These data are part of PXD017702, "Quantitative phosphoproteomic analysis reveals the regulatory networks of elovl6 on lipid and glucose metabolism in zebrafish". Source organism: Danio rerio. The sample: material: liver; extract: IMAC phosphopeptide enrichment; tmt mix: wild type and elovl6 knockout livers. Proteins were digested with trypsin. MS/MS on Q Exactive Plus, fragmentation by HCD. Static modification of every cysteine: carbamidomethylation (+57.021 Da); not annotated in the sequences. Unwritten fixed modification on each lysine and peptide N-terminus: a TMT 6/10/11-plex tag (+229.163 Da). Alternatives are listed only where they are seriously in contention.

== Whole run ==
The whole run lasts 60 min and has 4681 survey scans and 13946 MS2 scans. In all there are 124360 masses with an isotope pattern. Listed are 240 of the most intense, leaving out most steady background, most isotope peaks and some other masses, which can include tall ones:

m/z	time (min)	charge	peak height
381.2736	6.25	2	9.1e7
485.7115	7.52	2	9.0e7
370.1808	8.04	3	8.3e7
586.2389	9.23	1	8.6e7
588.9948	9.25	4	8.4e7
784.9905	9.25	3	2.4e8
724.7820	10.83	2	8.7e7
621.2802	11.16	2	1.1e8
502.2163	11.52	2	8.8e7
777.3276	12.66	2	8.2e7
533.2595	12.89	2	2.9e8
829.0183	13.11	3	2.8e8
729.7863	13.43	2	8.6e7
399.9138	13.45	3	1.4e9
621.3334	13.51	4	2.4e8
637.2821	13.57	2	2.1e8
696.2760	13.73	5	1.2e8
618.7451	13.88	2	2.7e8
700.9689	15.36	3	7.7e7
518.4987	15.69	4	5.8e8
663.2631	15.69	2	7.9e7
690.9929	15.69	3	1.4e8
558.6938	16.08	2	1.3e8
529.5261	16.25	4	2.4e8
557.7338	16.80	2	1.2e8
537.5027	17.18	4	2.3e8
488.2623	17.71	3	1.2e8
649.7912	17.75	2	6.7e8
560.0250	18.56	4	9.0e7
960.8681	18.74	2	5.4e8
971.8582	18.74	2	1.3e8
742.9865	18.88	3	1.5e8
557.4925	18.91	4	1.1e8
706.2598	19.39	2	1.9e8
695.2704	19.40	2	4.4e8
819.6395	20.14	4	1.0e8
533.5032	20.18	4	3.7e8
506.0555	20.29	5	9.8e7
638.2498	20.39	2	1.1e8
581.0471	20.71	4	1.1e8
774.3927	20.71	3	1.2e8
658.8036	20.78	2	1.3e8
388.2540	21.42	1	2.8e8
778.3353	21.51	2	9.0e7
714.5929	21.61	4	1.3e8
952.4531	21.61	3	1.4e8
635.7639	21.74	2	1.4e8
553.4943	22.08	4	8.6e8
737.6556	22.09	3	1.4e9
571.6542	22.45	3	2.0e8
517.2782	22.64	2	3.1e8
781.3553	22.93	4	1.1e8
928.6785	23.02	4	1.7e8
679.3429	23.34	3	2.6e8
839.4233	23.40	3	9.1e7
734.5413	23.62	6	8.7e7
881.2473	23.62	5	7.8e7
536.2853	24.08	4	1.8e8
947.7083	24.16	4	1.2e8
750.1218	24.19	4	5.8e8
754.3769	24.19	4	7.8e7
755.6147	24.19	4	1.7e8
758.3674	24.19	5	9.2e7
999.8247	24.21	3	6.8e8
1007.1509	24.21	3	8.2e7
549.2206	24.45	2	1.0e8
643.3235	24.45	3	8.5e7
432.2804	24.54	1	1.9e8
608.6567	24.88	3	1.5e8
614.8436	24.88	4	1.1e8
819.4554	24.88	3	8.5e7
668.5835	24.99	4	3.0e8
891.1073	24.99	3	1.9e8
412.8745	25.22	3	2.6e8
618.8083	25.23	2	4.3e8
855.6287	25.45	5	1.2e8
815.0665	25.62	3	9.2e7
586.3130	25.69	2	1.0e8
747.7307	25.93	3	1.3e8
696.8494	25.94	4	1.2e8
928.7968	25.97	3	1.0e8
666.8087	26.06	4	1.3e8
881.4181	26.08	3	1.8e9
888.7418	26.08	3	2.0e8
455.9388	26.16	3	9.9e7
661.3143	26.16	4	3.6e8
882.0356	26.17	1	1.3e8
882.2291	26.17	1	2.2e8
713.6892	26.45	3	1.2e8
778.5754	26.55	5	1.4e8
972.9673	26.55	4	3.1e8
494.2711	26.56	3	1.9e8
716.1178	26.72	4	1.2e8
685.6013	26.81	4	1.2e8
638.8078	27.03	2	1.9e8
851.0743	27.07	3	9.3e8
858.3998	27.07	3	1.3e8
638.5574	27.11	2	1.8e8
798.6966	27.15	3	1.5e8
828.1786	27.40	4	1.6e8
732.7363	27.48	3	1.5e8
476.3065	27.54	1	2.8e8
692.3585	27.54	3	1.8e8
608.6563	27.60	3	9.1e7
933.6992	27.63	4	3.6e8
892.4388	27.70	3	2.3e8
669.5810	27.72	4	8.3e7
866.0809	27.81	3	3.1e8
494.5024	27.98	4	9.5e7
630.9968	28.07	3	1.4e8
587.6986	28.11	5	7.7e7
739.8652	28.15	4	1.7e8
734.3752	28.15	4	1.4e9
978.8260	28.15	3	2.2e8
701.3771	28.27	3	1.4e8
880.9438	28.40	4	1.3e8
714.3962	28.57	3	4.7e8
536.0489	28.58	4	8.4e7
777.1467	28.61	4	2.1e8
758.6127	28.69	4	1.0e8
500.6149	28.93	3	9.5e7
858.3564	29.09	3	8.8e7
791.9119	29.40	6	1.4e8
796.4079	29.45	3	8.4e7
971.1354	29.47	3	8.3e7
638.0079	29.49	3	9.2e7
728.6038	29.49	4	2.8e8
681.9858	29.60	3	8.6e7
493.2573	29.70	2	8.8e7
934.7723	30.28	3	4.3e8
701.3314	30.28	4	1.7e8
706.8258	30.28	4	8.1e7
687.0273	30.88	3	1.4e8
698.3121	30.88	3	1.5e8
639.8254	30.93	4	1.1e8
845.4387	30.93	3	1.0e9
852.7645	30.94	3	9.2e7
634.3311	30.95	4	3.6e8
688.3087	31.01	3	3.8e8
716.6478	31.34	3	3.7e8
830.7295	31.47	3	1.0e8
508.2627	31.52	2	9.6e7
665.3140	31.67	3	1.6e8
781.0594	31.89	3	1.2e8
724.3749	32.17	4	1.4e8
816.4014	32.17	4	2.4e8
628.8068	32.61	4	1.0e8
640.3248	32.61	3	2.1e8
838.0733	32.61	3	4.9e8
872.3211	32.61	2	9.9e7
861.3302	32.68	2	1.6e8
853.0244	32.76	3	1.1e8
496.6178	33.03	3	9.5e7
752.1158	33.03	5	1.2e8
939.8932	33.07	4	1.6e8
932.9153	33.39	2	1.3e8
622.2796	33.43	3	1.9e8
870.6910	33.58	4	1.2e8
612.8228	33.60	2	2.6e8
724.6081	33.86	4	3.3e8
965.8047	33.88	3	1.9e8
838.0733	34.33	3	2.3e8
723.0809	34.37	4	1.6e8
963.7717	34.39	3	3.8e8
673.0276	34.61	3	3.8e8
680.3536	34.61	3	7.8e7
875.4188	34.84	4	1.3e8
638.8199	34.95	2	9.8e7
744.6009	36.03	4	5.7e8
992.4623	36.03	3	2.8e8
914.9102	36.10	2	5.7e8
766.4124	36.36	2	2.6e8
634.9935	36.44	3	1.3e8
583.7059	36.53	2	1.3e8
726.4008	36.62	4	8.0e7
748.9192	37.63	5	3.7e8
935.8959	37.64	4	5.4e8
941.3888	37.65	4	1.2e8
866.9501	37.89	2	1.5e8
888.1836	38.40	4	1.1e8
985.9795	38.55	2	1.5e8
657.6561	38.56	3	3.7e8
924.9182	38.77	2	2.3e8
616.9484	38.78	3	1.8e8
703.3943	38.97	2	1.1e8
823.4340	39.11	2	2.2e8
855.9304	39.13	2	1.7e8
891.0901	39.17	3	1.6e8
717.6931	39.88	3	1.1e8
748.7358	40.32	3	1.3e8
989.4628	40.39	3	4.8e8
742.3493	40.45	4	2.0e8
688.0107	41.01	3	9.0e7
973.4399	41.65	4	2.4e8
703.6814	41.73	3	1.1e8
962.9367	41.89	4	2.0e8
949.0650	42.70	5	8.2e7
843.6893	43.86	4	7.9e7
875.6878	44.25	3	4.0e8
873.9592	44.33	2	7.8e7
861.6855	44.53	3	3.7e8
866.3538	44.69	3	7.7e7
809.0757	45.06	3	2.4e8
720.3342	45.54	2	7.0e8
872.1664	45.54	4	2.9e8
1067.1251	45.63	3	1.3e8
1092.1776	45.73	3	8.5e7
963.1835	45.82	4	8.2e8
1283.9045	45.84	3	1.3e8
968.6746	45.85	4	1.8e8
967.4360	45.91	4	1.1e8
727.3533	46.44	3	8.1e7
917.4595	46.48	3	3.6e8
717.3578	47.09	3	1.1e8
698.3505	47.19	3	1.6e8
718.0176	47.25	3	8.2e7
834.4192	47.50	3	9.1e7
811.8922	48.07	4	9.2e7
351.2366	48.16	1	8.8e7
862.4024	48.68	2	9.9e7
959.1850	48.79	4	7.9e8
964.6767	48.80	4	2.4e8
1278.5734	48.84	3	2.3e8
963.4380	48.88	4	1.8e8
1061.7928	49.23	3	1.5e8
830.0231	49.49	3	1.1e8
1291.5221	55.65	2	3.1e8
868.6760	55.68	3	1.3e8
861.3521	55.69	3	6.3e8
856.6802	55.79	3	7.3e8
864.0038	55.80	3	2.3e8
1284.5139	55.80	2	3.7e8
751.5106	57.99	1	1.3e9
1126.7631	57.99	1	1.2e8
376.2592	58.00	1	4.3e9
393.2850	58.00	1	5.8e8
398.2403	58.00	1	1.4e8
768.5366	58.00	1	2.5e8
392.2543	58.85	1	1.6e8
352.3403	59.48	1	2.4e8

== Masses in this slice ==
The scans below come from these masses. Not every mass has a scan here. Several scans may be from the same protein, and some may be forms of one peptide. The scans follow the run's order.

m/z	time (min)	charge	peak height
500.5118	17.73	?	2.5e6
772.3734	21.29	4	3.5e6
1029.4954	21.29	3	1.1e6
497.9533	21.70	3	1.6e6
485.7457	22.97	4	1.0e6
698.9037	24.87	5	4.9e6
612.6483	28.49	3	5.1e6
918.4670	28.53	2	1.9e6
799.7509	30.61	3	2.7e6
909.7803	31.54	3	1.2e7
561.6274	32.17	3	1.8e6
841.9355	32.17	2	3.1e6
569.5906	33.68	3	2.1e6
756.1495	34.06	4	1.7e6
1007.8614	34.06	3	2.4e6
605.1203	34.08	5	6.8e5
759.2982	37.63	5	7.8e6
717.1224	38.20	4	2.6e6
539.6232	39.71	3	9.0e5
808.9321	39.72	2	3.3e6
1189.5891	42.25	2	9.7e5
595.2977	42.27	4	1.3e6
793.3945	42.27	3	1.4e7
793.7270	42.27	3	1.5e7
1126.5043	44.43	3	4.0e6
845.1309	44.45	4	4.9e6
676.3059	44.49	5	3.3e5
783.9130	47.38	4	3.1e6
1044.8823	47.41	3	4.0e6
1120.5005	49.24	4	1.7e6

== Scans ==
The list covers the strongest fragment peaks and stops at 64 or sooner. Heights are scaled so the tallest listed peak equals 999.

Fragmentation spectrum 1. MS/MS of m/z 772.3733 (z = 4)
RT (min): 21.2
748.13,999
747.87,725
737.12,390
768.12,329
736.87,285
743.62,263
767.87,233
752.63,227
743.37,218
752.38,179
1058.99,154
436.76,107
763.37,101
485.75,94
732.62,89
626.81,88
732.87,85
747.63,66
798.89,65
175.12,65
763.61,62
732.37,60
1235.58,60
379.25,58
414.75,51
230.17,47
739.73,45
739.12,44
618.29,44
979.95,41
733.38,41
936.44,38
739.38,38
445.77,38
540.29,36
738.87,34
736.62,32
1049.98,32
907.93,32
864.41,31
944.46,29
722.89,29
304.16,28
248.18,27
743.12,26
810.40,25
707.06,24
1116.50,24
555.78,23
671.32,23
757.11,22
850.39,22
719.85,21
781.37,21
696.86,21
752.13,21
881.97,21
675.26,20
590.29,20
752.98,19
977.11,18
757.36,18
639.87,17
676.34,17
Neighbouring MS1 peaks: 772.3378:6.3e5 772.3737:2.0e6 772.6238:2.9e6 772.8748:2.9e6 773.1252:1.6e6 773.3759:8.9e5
Putative peptide: KTS[Phospho]N[Deamidated]GTSGSMASSVPGSNSNRPNPGR, probable
Assignments:
* 175.12 = y1
* 230.17 = cleaved tag
* 379.25 = b3-H3PO4²⁺
* 436.76 = b4-H3PO4²⁺
* 485.75 = b4²⁺
* 540.29 = y5
* 555.78 = b6-H2O²⁺
* 618.29 = y12-NH3²⁺
* 626.81 = y12²⁺
* 671.32 = b9-H2O²⁺
* 676.34 = y13²⁺
* 696.86 = b10-H3PO4²⁺
* 719.85 = y14²⁺
* 747.87 = prec-H3PO4⁴⁺
* 748.13 = prec-H3PO4⁴⁺ M+1
* 763.37 = y15²⁺
* 767.87 = prec-H2O⁴⁺
* 768.12 = prec-NH3⁴⁺
* 781.37 = b11²⁺
* 798.89 = y16²⁺
* 864.41 = y17²⁺
* 907.93 = y18²⁺
* 936.44 = y19²⁺
* 979.95 = y20²⁺
* 1049.98 = y22-H2O²⁺
* 1058.99 = y22²⁺
* 1116.50 = y23²⁺
* 1235.58 = y12-NH3

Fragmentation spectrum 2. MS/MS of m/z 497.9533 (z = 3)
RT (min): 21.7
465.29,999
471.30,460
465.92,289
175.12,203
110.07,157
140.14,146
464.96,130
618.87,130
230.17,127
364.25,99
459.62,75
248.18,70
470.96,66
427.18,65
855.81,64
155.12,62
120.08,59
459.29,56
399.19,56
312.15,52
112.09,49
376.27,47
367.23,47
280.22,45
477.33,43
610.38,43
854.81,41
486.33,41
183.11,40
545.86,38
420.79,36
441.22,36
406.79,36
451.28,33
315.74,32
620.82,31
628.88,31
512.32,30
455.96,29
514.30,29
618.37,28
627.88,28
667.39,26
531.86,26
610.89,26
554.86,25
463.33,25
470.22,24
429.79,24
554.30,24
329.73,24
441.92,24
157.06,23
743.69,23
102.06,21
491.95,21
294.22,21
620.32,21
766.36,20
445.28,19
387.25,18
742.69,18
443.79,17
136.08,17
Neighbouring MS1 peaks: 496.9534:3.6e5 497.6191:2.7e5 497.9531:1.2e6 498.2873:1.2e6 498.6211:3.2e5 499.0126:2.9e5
Putative peptide: KAS[Phospho]LIHER, confident
Assignments:
* 102.06 = imm. E
* 110.07 = imm. H
* 112.09 = imm. R-NH3
* 175.12 = y1
* 230.17 = cleaved tag
* 294.22 = b1²⁺
* 329.73 = b2²⁺
* 364.25 = b3-H3PO4²⁺
* 420.79 = b4-H3PO4²⁺
* 441.22 = y3
* 465.29 = prec-H3PO4³⁺
* 477.33 = b5-H3PO4²⁺
* 491.95 = prec-H2O³⁺
* 545.86 = b6-H3PO4²⁺
* 554.30 = y4
* 610.38 = b7-H3PO4²⁺
* 667.39 = y5

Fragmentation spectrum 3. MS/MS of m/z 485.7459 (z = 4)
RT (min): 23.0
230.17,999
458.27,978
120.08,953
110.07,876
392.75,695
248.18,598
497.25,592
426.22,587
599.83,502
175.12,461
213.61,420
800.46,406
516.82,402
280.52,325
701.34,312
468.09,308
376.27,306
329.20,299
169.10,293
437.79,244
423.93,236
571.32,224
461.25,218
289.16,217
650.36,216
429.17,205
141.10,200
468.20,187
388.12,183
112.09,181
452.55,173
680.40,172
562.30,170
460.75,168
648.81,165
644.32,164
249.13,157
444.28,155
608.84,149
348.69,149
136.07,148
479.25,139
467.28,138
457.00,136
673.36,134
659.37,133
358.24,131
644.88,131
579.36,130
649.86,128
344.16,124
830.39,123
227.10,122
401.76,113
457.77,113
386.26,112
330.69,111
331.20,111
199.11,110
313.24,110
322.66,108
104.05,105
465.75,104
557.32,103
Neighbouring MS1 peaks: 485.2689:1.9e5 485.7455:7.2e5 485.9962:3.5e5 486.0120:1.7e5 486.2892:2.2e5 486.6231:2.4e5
Putative peptide: QKS[Phospho]MPEGFAHNR, confident
Assignments:
* 104.05 = imm. M
* 110.07 = imm. H
* 112.09 = imm. R-NH3
* 120.08 = imm. F
* 175.12 = y1
* 199.11 = internal-PE-CO
* 213.61 = y3²⁺
* 227.10 = internal-PE
* 230.17 = cleaved tag
* 249.13 = y4²⁺
* 289.16 = y2
* 322.66 = y5²⁺
* 358.24 = b2²⁺
* 392.75 = b3-H3PO4²⁺
* 426.22 = y3
* 458.27 = b4-H3PO4²⁺
* 461.25 = prec-H3PO4⁴⁺
* 497.25 = y4
* 571.32 = b6-H3PO4²⁺
* 599.83 = b7-H3PO4²⁺
* 644.32 = y5
* 673.36 = b8-H3PO4²⁺
* 701.34 = y6
* 830.39 = y7

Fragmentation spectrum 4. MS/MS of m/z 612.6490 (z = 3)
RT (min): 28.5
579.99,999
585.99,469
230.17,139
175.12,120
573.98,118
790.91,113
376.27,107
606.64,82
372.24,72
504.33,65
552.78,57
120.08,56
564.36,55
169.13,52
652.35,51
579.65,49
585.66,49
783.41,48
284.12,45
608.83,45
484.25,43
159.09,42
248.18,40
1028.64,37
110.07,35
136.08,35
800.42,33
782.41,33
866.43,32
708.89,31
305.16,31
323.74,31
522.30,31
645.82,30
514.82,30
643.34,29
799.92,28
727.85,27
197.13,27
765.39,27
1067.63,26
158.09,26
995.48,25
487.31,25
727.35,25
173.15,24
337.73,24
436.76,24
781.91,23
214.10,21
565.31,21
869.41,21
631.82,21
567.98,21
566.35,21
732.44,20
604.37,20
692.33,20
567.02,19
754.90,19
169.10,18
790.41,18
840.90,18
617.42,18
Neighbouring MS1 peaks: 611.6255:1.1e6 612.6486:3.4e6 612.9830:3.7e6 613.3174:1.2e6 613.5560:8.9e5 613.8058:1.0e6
Putative peptide: SKS[Phospho]ETGGESIFR, probable; or S[Phospho]KSETGGESIFR, unlikely
Positional isomers that this scan does not fully resolve.
Assignments (best match):
* 120.08 = imm. F
* 158.09 = y1-NH3
* 175.12 = y1
* 230.17 = cleaved tag
* 305.16 = y2-NH3
* 337.73 = b2²⁺
* 372.24 = b3-H3PO4²⁺
* 436.76 = b4-H3PO4²⁺
* 522.30 = y4
* 579.99 = prec-H3PO4³⁺
* 606.64 = prec-H2O³⁺
* 608.83 = b8-H3PO4²⁺
* 652.35 = b9-H3PO4²⁺
* 692.33 = b9-H2O²⁺
* 708.89 = b10-H3PO4²⁺
* 765.39 = y7
* 866.43 = y8
* 995.48 = y9

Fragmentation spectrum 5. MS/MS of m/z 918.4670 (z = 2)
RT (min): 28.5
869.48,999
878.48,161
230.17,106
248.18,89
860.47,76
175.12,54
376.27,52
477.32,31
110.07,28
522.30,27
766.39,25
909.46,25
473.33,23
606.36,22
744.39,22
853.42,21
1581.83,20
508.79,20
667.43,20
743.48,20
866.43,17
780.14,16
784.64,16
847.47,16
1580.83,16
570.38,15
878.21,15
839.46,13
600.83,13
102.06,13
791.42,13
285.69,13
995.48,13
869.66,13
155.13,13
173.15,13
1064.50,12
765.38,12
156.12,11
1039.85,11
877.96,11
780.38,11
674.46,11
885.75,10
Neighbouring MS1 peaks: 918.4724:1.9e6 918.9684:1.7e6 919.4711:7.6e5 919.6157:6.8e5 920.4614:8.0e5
Same neutral mass as scan 4, in a different charge state and at about the same time. The peaks in common include scan 4's y1, y4, y7, y8 and y9.
Putative peptide: SKS[Phospho]ETGGESIFR, confident
Assignments:
* 102.06 = imm. E
* 175.12 = y1
* 230.17 = cleaved tag
* 522.30 = y4
* 674.46 = b2
* 743.48 = b3-H3PO4
* 765.38 = y7
* 866.43 = y8
* 869.48 = prec-H3PO4²⁺
* 909.46 = prec-H2O²⁺
* 995.48 = y9
* 1064.50 = y10-H3PO4

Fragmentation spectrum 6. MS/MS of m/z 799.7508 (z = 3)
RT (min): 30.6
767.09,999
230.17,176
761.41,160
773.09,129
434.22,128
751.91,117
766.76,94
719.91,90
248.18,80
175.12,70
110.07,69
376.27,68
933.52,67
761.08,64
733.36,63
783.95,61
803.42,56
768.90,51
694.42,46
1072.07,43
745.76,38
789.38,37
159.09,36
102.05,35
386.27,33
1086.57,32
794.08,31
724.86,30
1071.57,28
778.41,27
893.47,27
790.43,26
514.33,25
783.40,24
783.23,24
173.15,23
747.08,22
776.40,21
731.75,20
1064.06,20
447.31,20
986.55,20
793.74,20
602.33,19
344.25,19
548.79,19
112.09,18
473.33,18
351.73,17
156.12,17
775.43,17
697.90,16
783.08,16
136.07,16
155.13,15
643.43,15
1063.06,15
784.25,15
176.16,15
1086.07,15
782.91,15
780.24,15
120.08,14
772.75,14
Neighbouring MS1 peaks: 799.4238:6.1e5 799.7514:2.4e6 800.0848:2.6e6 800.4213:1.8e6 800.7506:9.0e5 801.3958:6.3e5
Putative peptide: RQPT[Phospho]GLTKEDLADVCR, likely; or RQPTGLT[Phospho]KEDLADVCR, unlikely
Positional isomers that this scan does not fully resolve.
Assignments (best match):
* 102.05 = imm. E
* 112.09 = imm. R-NH3
* 175.12 = y1
* 230.17 = cleaved tag
* 386.27 = b1
* 434.22 = y3
* 514.33 = b2
* 602.33 = internal-KED
* 694.42 = b4-H3PO4
* 733.36 = y6
* 767.09 = prec-H3PO4³⁺
* 775.43 = b9²⁺
* 783.95 = b10-H3PO4²⁺
* 793.74 = prec-H2O³⁺
* 794.08 = prec-NH3³⁺
* 803.42 = y12²⁺
* 893.47 = y14-H3PO4²⁺
* 933.52 = b13-H3PO4²⁺

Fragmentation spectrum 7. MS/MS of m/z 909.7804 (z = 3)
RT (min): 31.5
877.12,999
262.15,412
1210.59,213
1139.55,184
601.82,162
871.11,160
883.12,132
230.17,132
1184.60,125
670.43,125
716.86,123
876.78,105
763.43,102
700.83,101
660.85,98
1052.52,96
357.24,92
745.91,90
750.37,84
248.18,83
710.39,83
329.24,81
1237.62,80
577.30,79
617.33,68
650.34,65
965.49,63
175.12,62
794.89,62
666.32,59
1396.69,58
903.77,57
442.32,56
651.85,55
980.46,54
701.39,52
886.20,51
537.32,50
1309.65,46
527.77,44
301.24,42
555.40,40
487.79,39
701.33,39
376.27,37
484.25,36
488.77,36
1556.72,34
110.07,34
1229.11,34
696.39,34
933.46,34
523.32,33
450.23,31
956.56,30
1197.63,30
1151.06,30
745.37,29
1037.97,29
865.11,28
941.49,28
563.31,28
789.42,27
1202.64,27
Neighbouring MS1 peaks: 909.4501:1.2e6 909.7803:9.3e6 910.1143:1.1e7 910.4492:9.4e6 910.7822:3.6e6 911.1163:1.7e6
Putative peptide: KGS[Phospho]SSSVCSVASSSDISLSSTR, likely; or KGSSSS[Phospho]VCSVASSSDISLSSTR, unlikely; or KGSS[Phospho]SSVCSVASSSDISLSSTR, unlikely; or KGSSS[Phospho]SVCSVASSSDISLSSTR, unlikely
Positional isomers that this scan does not fully resolve.
Assignments (best match):
* 175.12 = y1
* 230.17 = cleaved tag
* 357.24 = b3-H3PO4²⁺
* 450.23 = y4
* 484.25 = b5-H2O²⁺
* 487.79 = b6-H3PO4²⁺
* 527.77 = b6-H2O²⁺
* 537.32 = b7-H3PO4²⁺
* 563.31 = y5
* 577.30 = b7-H2O²⁺
* 617.33 = b8-H3PO4²⁺
* 650.34 = y6
* 660.85 = b9-H3PO4²⁺
* 666.32 = b8²⁺
* 700.83 = b9-H2O²⁺
* 701.33 = b9-NH3²⁺
* 710.39 = b10-H3PO4²⁺
* 745.91 = b11-H3PO4²⁺
* 750.37 = b10-H2O²⁺
* 763.43 = y7
* 789.42 = b12-H3PO4²⁺
* 794.89 = b11²⁺
* 877.12 = prec-H3PO4³⁺
* 903.77 = prec-H2O³⁺
* 965.49 = y9
* 1052.52 = y10
* 1139.55 = y11
* 1210.59 = y12
* 1309.65 = y13
* 1396.69 = y14
* 1556.72 = y15

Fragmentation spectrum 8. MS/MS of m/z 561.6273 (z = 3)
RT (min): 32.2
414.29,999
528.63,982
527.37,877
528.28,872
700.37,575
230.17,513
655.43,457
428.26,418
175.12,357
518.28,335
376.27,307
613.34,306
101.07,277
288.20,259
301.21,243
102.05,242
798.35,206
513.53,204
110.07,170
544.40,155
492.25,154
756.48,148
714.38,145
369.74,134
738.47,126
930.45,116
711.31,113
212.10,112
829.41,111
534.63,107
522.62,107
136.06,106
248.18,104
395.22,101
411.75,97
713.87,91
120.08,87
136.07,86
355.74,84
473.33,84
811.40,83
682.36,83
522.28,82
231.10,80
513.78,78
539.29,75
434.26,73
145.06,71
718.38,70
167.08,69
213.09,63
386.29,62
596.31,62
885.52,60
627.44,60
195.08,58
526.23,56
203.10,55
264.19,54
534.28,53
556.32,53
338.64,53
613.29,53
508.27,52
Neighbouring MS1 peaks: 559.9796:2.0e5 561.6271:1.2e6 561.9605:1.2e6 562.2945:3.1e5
Putative peptide: ALLQTESGQGT[Phospho]LR, confident
Assignments:
* 101.07 = imm. Q
* 102.05 = imm. E
* 145.06 = internal-SG
* 175.12 = y1
* 203.10 = internal-TE-CO
* 213.09 = internal-TE-H2O
* 230.17 = cleaved tag
* 231.10 = internal-TE
* 288.20 = y2
* 301.21 = b1
* 386.29 = a2
* 414.29 = b2
* 428.26 = y4-H3PO4
* 526.23 = y4
* 527.37 = b3
* 556.32 = y5-H3PO4
* 613.34 = y6-H3PO4
* 627.44 = a4
* 655.43 = b4
* 700.37 = y7-H3PO4
* 711.31 = y6
* 738.47 = b5-H2O
* 756.48 = b5
* 798.35 = y7
* 829.41 = y8-H3PO4
* 885.52 = b6
* 930.45 = y9-H3PO4

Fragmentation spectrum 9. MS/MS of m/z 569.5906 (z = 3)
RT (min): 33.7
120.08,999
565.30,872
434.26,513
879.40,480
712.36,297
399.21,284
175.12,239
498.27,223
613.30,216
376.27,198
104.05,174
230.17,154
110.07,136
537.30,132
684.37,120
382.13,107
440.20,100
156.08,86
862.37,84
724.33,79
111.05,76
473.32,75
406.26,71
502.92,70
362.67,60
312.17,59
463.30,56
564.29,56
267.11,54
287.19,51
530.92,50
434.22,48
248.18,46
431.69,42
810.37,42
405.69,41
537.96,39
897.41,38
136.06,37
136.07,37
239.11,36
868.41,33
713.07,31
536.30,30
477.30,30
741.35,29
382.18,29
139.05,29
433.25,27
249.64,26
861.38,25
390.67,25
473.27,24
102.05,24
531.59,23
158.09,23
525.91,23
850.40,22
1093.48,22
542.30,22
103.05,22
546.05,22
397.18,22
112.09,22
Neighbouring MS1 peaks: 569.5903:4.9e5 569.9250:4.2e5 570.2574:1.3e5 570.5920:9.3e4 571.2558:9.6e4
Putative peptide: GFMFSS[Phospho]QDVSHR, confident
Assignments:
* 104.05 = imm. M
* 110.07 = imm. H
* 112.09 = imm. R-NH3
* 120.08 = imm. F
* 158.09 = y1-NH3
* 175.12 = y1
* 230.17 = cleaved tag
* 249.64 = y4²⁺
* 287.19 = b1
* 312.17 = y2
* 362.67 = y6-NH3²⁺
* 382.18 = y3-NH3
* 399.21 = y3
* 405.69 = y7-H3PO4²⁺
* 406.26 = a2
* 434.26 = b2
* 498.27 = y4
* 537.30 = a3
* 565.30 = b3
* 613.30 = y5
* 684.37 = a4
* 712.36 = b4
* 724.33 = y6-NH3
* 741.35 = y6
* 810.37 = y7-H3PO4
* 868.41 = b6-H3PO4
* 897.41 = y8-H3PO4

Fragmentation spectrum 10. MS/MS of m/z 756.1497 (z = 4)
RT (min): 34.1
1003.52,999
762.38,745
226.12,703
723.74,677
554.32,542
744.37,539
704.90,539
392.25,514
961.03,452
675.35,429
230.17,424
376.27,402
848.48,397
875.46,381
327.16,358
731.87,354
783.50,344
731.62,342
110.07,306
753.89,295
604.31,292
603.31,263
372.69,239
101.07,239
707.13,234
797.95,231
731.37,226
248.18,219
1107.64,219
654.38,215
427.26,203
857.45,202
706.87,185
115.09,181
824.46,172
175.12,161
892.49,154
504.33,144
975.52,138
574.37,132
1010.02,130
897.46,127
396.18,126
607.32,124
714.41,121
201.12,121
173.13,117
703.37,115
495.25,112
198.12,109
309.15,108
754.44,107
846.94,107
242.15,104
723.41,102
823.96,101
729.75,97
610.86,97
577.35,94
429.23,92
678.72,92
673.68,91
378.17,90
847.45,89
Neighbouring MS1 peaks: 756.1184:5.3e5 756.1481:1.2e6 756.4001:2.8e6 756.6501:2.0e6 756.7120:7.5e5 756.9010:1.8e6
Putative peptide: SESAASLQPQTSVTSLPTGS[Phospho]PGPKR, likely; or SESAASLQPQTSVTSLPT[Phospho]GSPGPKR, unlikely
Positional isomers that this scan does not fully resolve.
Assignments (best match):
* 101.07 = imm. Q
* 173.13 = internal-SL-CO
* 175.12 = y1
* 198.12 = internal-QP-CO
* 201.12 = internal-SL
* 226.12 = internal-QP
* 230.17 = cleaved tag
* 242.15 = internal-LQ
* 309.15 = internal-PQT-H2O
* 327.16 = internal-PQT
* 392.25 = y5²⁺
* 495.25 = y7-H2O²⁺
* 554.32 = y9-H3PO4²⁺
* 603.31 = y9²⁺
* 604.31 = b4
* 610.86 = y10-H3PO4²⁺
* 654.38 = y11-H3PO4²⁺
* 673.68 = y17³⁺
* 675.35 = b5
* 703.37 = y11²⁺
* 704.90 = y12-H3PO4²⁺
* 744.37 = b6-H2O
* 753.89 = y12²⁺
* 754.44 = y13-H3PO4²⁺
* 762.38 = b6
* 783.50 = y5
* 797.95 = y14-H3PO4²⁺
* 846.94 = y14²⁺
* 848.48 = y15-H3PO4²⁺
* 857.45 = b7-H2O
* 875.46 = b7
* 897.46 = y15²⁺
* 961.03 = y17-H3PO4²⁺
* 975.52 = a8
* 1003.52 = b8
* 1010.02 = y17²⁺
* 1107.64 = y9-H3PO4

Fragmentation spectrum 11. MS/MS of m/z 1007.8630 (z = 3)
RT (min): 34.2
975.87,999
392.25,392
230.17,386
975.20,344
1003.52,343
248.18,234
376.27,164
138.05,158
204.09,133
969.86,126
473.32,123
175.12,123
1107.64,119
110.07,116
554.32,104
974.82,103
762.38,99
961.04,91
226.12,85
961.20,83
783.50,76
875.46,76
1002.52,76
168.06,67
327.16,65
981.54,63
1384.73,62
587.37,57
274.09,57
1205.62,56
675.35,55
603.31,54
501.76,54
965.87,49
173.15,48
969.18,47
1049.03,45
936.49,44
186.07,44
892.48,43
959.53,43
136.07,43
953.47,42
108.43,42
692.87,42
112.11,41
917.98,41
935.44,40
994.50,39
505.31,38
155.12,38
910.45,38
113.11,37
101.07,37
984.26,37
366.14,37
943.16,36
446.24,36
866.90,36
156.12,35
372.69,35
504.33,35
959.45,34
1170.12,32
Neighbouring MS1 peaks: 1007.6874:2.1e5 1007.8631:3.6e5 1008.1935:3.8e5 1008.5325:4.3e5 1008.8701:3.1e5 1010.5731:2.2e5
Putative peptide: SESAASLQPQTSVTSLPTGS[Phospho]PGPKR, probable; or SESAASLQPQTSVTSLPT[Phospho]GSPGPKR, unlikely
Positional isomers that this scan does not fully resolve.
Assignments (best match):
* 101.07 = imm. Q
* 175.12 = y1
* 230.17 = cleaved tag
* 327.16 = internal-PQT
* 392.25 = y5²⁺
* 446.24 = b2
* 554.32 = y9-H3PO4²⁺
* 603.31 = y9²⁺
* 675.35 = b5
* 762.38 = b6
* 783.50 = y5
* 875.46 = b7
* 961.04 = y17-H3PO4²⁺
* 975.20 = prec-H3PO4³⁺
* 1003.52 = b8
* 1107.64 = y9-H3PO4
* 1205.62 = y9

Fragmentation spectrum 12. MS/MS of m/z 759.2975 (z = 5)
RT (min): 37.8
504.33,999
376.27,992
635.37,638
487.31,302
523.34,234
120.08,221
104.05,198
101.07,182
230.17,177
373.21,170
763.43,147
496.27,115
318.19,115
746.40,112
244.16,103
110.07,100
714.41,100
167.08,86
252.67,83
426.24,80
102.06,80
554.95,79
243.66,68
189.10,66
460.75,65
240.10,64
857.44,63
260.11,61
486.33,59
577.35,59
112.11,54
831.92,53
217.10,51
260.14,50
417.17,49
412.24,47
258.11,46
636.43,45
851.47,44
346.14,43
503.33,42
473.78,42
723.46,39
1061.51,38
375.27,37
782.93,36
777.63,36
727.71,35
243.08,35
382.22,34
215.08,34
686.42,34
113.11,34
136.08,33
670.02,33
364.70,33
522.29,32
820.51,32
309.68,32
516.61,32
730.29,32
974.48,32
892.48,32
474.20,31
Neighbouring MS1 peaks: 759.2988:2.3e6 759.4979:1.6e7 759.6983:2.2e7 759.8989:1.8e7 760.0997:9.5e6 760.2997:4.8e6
Putative peptide: no peptide assigned

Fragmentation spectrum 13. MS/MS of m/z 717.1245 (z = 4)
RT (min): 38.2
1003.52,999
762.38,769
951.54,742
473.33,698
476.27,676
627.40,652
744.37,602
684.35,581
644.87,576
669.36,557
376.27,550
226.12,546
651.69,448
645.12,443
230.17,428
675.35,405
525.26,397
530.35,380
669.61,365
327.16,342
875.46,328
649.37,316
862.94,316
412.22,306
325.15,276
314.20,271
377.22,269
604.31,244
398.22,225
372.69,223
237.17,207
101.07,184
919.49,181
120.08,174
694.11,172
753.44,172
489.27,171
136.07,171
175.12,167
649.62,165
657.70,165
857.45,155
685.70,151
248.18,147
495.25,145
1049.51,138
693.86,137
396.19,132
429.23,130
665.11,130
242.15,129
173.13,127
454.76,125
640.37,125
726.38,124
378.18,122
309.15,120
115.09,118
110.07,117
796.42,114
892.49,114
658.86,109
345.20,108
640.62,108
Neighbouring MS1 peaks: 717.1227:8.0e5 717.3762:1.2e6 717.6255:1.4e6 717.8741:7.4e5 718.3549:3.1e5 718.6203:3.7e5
Relative to scan 11, the neutral mass is about 156.10 Da lighter. The peaks in common include scan 11's b5, b6, b7 and b8. Moved by the same mass, divided by the ion's charge: that scan's y5 to 627.40 (y4 here), y5²⁺ to 314.20 (y4²⁺ here), y9 to 1049.51 (y8 here), y9²⁺ to 525.26 (y8²⁺ here).
Putative peptide: SESAASLQPQTSVTSLPTGS[Phospho]PGPK, probable
Assignments:
* 101.07 = imm. Q
* 226.12 = internal-QP
* 230.17 = cleaved tag
* 237.17 = y2²⁺
* 242.15 = internal-LQ
* 309.15 = internal-PQT-H2O
* 314.20 = y4²⁺
* 327.16 = internal-PQT
* 376.27 = y1
* 377.22 = y6-H3PO4²⁺
* 473.33 = y2
* 476.27 = y8-H3PO4²⁺
* 525.26 = y8²⁺
* 530.35 = y3
* 604.31 = b4
* 627.40 = y4
* 675.35 = b5
* 744.37 = b6-H2O
* 753.44 = y6-H3PO4
* 762.38 = b6
* 857.45 = b7-H2O
* 875.46 = b7
* 951.54 = y8-H3PO4
* 1003.52 = b8
* 1049.51 = y8

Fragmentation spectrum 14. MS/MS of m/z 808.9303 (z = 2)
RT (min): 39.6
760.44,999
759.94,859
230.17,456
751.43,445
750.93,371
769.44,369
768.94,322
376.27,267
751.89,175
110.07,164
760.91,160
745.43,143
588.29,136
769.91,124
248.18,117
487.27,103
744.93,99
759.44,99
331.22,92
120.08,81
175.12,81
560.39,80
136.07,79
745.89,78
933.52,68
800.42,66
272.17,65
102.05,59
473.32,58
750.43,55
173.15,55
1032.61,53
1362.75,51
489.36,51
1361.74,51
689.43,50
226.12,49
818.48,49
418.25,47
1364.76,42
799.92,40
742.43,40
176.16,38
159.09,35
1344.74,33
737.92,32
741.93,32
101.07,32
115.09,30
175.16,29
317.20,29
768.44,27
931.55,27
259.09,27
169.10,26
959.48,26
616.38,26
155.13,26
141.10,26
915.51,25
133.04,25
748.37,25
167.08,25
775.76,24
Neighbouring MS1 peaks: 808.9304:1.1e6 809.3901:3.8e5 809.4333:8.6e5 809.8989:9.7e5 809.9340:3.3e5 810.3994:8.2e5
Putative peptide: TSS[Phospho]TLEEALK, probable
Assignments:
* 102.05 = imm. E
* 230.17 = cleaved tag
* 331.22 = b1
* 376.27 = y1
* 418.25 = b2
* 487.27 = b3-H3PO4
* 489.36 = y2
* 560.39 = y3
* 689.43 = y4
* 759.94 = prec-H3PO4²⁺
* 760.44 = prec-H3PO4²⁺ M+1
* 799.92 = prec-H2O²⁺
* 800.42 = prec-NH3²⁺
* 818.48 = y5
* 931.55 = y6
* 959.48 = b7-H3PO4
* 1032.61 = y7

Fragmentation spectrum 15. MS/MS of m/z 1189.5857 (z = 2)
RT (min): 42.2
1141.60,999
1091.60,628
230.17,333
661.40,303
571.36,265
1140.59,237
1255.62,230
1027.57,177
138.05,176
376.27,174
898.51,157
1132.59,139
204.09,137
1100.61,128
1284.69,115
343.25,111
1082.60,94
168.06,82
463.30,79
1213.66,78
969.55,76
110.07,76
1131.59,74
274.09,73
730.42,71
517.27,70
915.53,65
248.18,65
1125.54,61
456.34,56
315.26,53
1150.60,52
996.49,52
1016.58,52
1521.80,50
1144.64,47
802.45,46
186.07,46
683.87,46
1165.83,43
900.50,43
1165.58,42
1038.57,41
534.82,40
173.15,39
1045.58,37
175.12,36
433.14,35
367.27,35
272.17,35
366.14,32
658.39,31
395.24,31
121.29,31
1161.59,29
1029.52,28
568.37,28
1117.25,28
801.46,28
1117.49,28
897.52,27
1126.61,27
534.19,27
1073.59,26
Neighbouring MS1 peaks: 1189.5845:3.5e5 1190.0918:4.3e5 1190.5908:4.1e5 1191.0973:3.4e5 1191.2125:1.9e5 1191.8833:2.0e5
Putative peptide: ILDSGSLTQS[Phospho]APAS[Phospho]PTSK, confident
Assignments:
* 230.17 = cleaved tag
* 315.26 = a1
* 343.25 = b1
* 376.27 = y1
* 456.34 = b2
* 463.30 = y2
* 571.36 = b3
* 658.39 = b4
* 661.40 = y4
* 730.42 = y5-H3PO4
* 801.46 = y6-H3PO4
* 802.45 = b6
* 897.52 = b7-H2O
* 898.51 = y7-H3PO4
* 915.53 = b7
* 969.55 = y8-H3PO4
* 996.49 = y7
* 1016.58 = b8
* 1126.61 = b9-H2O
* 1140.59 = prec-H3PO4²⁺
* 1144.64 = b9
* 1213.66 = b10-H3PO4
* 1284.69 = b11-H3PO4

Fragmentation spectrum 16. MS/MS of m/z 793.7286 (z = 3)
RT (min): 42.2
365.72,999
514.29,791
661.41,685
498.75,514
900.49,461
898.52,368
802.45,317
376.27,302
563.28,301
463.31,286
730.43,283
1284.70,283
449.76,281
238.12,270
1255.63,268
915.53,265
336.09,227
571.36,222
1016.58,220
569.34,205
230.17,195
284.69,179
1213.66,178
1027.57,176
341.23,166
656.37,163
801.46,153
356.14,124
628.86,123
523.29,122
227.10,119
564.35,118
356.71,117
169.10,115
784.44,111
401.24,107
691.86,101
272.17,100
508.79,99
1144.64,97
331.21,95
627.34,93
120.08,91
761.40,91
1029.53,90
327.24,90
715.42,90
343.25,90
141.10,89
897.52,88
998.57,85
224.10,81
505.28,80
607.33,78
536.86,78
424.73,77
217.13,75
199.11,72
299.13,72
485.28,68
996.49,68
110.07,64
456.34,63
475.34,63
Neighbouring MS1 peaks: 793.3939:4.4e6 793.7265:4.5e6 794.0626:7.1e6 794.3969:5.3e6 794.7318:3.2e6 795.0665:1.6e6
Putative peptide: ILDSGSLTQS[Phospho]APAS[Phospho]PTSK picked at isotope +1, confident
Assignments:
* 141.10 = internal-AP-CO
* 169.10 = internal-AP
* 199.11 = internal-PT
* 230.17 = cleaved tag
* 331.21 = y4²⁺
* 336.09 = internal-S[Phospho]AP
* 343.25 = b1
* 365.72 = y5-H3PO4²⁺
* 376.27 = y1
* 401.24 = y6-H3PO4²⁺
* 449.76 = y7-H3PO4²⁺
* 456.34 = b2
* 463.31 = y2
* 485.28 = y8-H3PO4²⁺
* 498.75 = y7²⁺
* 564.35 = y3
* 571.36 = b3
* 661.41 = y4
* 715.42 = b5
* 730.43 = y5-H3PO4
* 784.44 = b6-H2O
* 801.46 = y6-H3PO4
* 802.45 = b6
* 897.52 = b7-H2O
* 898.52 = y7-H3PO4
* 915.53 = b7
* 996.49 = y7
* 998.57 = b8-H2O
* 1016.58 = b8
* 1144.64 = b9
* 1213.66 = b10-H3PO4
* 1284.70 = b11-H3PO4

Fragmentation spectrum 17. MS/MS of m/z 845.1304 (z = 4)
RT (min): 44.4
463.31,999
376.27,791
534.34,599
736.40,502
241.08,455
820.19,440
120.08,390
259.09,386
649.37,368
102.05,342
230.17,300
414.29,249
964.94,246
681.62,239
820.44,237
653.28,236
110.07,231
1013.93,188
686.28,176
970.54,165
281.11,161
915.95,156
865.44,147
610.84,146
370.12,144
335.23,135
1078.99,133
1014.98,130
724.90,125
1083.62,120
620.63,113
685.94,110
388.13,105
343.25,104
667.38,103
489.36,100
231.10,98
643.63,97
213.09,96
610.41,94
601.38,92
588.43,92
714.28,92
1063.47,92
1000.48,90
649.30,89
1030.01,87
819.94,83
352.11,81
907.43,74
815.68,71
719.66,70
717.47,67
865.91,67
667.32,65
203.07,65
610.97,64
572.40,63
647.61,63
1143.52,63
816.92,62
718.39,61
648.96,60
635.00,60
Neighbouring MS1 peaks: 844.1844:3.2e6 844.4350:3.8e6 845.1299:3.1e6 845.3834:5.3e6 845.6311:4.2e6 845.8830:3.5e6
Putative peptide: LAPVSSADLHIDS[Phospho]DT[Phospho]DVEEEESDASK, confident
Assignments:
* 102.05 = imm. E
* 110.07 = imm. H
* 203.07 = internal-SD
* 230.17 = cleaved tag
* 231.10 = internal-EE-CO
* 241.08 = internal-EE-H2O
* 259.09 = internal-EE
* 343.25 = b1
* 370.12 = internal-EEE-H2O
* 376.27 = y1
* 388.13 = internal-EEE
* 414.29 = b2
* 463.31 = y2
* 534.34 = y3
* 610.41 = b4
* 610.84 = b10²⁺
* 649.37 = y4
* 667.32 = y10-H2O²⁺
* 667.38 = b11²⁺
* 718.39 = y5-H2O
* 724.90 = b12²⁺
* 736.40 = y5
* 816.92 = b14-H3PO4²⁺
* 865.44 = y6
* 865.91 = b14²⁺
* 907.43 = b15-H3PO4²⁺
* 964.94 = b16-H3PO4²⁺
* 970.54 = b8
* 1013.93 = b16²⁺
* 1063.47 = b17²⁺
* 1078.99 = b18-H3PO4²⁺
* 1083.62 = b9
* 1143.52 = b19-H3PO4²⁺

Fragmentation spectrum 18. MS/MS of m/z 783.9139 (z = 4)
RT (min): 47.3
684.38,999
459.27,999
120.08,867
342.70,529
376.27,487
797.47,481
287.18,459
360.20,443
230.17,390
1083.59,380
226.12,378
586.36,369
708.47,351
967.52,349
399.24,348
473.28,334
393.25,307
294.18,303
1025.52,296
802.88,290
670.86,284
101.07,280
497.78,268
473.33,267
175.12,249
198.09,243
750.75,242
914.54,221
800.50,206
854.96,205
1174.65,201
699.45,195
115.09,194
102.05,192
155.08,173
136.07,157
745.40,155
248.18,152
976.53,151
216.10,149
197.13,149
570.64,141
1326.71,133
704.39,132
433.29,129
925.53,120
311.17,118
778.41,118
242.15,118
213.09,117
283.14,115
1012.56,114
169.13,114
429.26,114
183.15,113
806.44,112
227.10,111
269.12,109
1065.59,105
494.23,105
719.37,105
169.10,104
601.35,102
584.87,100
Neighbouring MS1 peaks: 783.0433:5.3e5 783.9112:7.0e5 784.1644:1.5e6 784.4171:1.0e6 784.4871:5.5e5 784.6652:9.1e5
Putative peptide: TQPQIQSAPPVVSQTS[Phospho]PYNTLLLGQR, likely; or TQPQIQSAPPVVS[Phospho]QTSPYNTLLLGQR, unlikely; or TQPQIQSAPPVVSQT[Phospho]SPYNTLLLGQR, unlikely
Positional isomers that this scan does not fully resolve.
Assignments (best match):
* 101.07 = imm. Q
* 136.07 = imm. Y
* 175.12 = y1
* 230.17 = cleaved tag
* 294.18 = internal-PPV
* 360.20 = y3
* 393.25 = internal-PPVV
* 459.27 = b2
* 473.28 = y4
* 586.36 = y5
* 684.38 = b4
* 699.45 = y6
* 797.47 = b5
* 800.50 = y7
* 914.54 = y8
* 925.53 = b6
* 976.53 = y18-H3PO4²⁺
* 1012.56 = b7
* 1025.52 = y18²⁺
* 1065.59 = b8-H2O
* 1083.59 = b8
* 1174.65 = y10

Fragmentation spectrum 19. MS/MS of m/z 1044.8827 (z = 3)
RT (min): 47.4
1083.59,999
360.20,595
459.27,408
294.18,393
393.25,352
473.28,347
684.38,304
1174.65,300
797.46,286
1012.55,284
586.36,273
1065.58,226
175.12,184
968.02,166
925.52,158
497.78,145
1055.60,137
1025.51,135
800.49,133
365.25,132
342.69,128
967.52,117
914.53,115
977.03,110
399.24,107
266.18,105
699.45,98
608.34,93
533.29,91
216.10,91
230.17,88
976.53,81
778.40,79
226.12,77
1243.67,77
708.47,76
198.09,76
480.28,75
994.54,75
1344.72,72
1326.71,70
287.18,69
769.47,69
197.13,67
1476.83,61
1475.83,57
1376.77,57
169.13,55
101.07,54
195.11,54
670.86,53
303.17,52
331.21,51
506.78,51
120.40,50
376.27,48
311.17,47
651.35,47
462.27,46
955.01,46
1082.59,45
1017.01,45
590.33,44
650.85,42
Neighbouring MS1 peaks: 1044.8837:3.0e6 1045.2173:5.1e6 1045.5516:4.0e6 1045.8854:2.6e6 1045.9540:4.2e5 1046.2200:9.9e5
Putative peptide: TQPQIQSAPPVVSQTS[Phospho]PYNTLLLGQR, probable
Assignments:
* 101.07 = imm. Q
* 169.13 = internal-PV-CO
* 175.12 = y1
* 195.11 = internal-PP
* 197.13 = internal-PV
* 198.09 = internal-QS-H2O
* 216.10 = internal-QS
* 226.12 = internal-QP
* 230.17 = cleaved tag
* 294.18 = internal-PPV
* 303.17 = y2
* 331.21 = b1
* 360.20 = y3
* 393.25 = internal-PPVV
* 459.27 = b2
* 473.28 = y4
* 480.28 = internal-PPVVS
* 586.36 = y5
* 608.34 = internal-PPVVSQ
* 684.38 = b4
* 699.45 = y6
* 769.47 = a5
* 797.46 = b5
* 800.49 = y7
* 914.53 = y8
* 925.52 = b6
* 976.53 = y18-H3PO4²⁺
* 977.03 = y18-H3PO4²⁺ M+1
* 994.54 = b7-H2O
* 1012.55 = b7
* 1017.01 = y18-NH3²⁺
* 1025.51 = y18²⁺
* 1055.60 = a8
* 1065.58 = b8-H2O
* 1083.59 = b8
* 1174.65 = y10
* 1243.67 = y11-H3PO4
* 1344.72 = y12-H3PO4
* 1376.77 = b11
* 1475.83 = b12
* 1476.83 = b12 M+1

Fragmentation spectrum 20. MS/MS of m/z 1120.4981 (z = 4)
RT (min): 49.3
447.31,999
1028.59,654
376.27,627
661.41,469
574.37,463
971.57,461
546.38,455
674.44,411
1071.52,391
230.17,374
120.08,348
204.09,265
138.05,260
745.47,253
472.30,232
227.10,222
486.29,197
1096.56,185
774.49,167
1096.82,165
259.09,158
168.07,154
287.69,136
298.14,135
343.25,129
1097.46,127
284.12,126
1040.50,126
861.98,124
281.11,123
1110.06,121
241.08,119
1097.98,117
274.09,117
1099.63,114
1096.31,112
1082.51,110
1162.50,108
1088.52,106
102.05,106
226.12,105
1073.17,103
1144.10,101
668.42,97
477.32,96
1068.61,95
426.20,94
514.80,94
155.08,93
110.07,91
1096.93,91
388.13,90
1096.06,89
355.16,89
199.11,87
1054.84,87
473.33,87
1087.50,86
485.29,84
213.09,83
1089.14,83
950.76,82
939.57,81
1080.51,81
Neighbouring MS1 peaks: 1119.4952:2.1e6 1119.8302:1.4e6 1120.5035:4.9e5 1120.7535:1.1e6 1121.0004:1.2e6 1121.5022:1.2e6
Putative peptide: IEPVSLAEFHM[Oxidation]DS[Phospho]DT[Phospho]DVEEEELETDNAGPEAQVAK, possible; or IEPVSLAEFHM[Oxidation]DS[Phospho]DTDVEEEELET[Phospho]DNAGPEAQVAK, unlikely; or IEPVSLAEFHM[Oxidation]DSDT[Phospho]DVEEEELET[Phospho]DNAGPEAQVAK, unlikely
Positional isomers that this scan does not fully resolve.
Assignments (best match):
* 102.05 = imm. E
* 110.07 = imm. H
* 120.08 = imm. F
* 155.08 = internal-GP
* 199.11 = internal-EP-CO
* 226.12 = internal-AGP
* 227.10 = internal-EP
* 230.17 = cleaved tag
* 241.08 = internal-EE-H2O
* 259.09 = internal-EE
* 284.12 = internal-GPE
* 298.14 = internal-PEA
* 343.25 = b1
* 355.16 = internal-AGPE
* 376.27 = y1
* 388.13 = internal-EEE
* 426.20 = internal-PEAQ
* 447.31 = y2
* 472.30 = b2
* 486.29 = y7²⁺
* 514.80 = y8²⁺
* 546.38 = y3
* 668.42 = b4
* 674.44 = y4
* 745.47 = y5
* 939.57 = b7
* 971.57 = y7
* 1028.59 = y8
* 1068.61 = b8
* 1096.93 = b16²⁺
* 1099.63 = y9

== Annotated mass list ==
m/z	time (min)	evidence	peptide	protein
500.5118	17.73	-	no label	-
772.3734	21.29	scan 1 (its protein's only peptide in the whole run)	KTS[Phospho]N[Deamidated]GTSGSMASSVPGSNSNRPNPGR	atxn2l (rests on one peptide)
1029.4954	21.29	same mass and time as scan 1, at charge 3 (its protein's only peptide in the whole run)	KTS[Phospho]N[Deamidated]GTSGSMASSVPGSNSNRPNPGR	atxn2l (rests on one peptide)
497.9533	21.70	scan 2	KAS[Phospho]LIHER	cgn
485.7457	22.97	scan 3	QKS[Phospho]MPEGFAHNR	sipa1l1
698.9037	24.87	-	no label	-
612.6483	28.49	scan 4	SKS[Phospho]ETGGESIFR (site uncertain)	sipa1l1
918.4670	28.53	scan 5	SKS[Phospho]ETGGESIFR	sipa1l1
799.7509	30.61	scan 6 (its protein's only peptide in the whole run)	RQPT[Phospho]GLTKEDLADVCR (site uncertain)	Multiple myeloma tumor-associated protein 2 (F1QZ61) (rests on one peptide)
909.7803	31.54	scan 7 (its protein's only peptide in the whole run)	KGS[Phospho]SSSVCSVASSSDISLSSTR (site uncertain)	hectd1 (rests on one peptide)
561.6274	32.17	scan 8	ALLQTESGQGT[Phospho]LR	Caskin-2 isoform X1 (A0AC58J4A0)
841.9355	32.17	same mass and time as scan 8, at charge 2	ALLQTESGQGT[Phospho]LR	Caskin-2 isoform X1 (A0AC58J4A0)
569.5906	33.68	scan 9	GFMFSS[Phospho]QDVSHR	sipa1l1
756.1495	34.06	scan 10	SESAASLQPQTSVTSLPTGS[Phospho]PGPKR (site uncertain)	kalrnb
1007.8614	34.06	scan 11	SESAASLQPQTSVTSLPTGS[Phospho]PGPKR (site uncertain)	kalrnb
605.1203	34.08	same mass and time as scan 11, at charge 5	SESAASLQPQTSVTSLPTGS[Phospho]PGPKR (site uncertain)	kalrnb
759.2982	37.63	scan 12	no label	-
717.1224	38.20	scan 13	SESAASLQPQTSVTSLPTGS[Phospho]PGPK	kalrnb
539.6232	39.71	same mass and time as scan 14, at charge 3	TSS[Phospho]TLEEALK	Caskin-2 isoform X1 (A0AC58J4A0)
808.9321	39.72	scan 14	TSS[Phospho]TLEEALK	Caskin-2 isoform X1 (A0AC58J4A0)
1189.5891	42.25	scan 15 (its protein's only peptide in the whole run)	ILDSGSLTQS[Phospho]APAS[Phospho]PTSK	rptor (rests on one peptide)
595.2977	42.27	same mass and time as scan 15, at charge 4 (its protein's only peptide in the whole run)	ILDSGSLTQS[Phospho]APAS[Phospho]PTSK	rptor (rests on one peptide)
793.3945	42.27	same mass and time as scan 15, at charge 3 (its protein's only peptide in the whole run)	ILDSGSLTQS[Phospho]APAS[Phospho]PTSK	rptor (rests on one peptide)
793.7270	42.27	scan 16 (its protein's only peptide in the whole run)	ILDSGSLTQS[Phospho]APAS[Phospho]PTSK picked at isotope +1	rptor (rests on one peptide)
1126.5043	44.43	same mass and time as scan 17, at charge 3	LAPVSSADLHIDS[Phospho]DT[Phospho]DVEEEESDASK	mdc1
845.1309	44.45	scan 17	LAPVSSADLHIDS[Phospho]DT[Phospho]DVEEEESDASK	mdc1
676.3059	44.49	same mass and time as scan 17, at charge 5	LAPVSSADLHIDS[Phospho]DT[Phospho]DVEEEESDASK	mdc1
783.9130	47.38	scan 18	TQPQIQSAPPVVSQTS[Phospho]PYNTLLLGQR (site uncertain)	cgn
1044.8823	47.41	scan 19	TQPQIQSAPPVVSQTS[Phospho]PYNTLLLGQR	cgn
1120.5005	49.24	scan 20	IEPVSLAEFHM[Oxidation]DS[Phospho]DT[Phospho]DVEEEELETDNAGPEAQVAK (site uncertain)	mdc1

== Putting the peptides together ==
- Scans 2, 18 and 19: 2 peptides of Cingulin (cgn, Q1L8T5). These scans cover residues 86-111 and 392-399 of its 1161 residues.
- Scans 3, 4, 5 and 9: 3 peptides of Signal-induced proliferation-associated 1-like 1 (sipa1l1, Q5TYS4). These scans cover residues 287-298, 1193-1204 and 1687-1698 of its 1794 residues.
- Scans 8 and 14: 2 peptides of Caskin-2 isoform X1 (LOC100334642, A0AC58J4A0). These scans cover residues 671-683 and 1230-1239 of its 1285 residues.
- Scans 10, 11 and 13: 2 peptides of Kalirin RhoGEF kinase b (kalrnb, A0A2R8RHL8). These scans cover residues 1729-1753 of its 2306 residues.
- Scans 17 and 20: 2 peptides of Mediator of DNA damage checkpoint protein 1 (mdc1, A0A8N7T6W3). These scans cover residues 333-367 and 440-465 of its 1914 residues.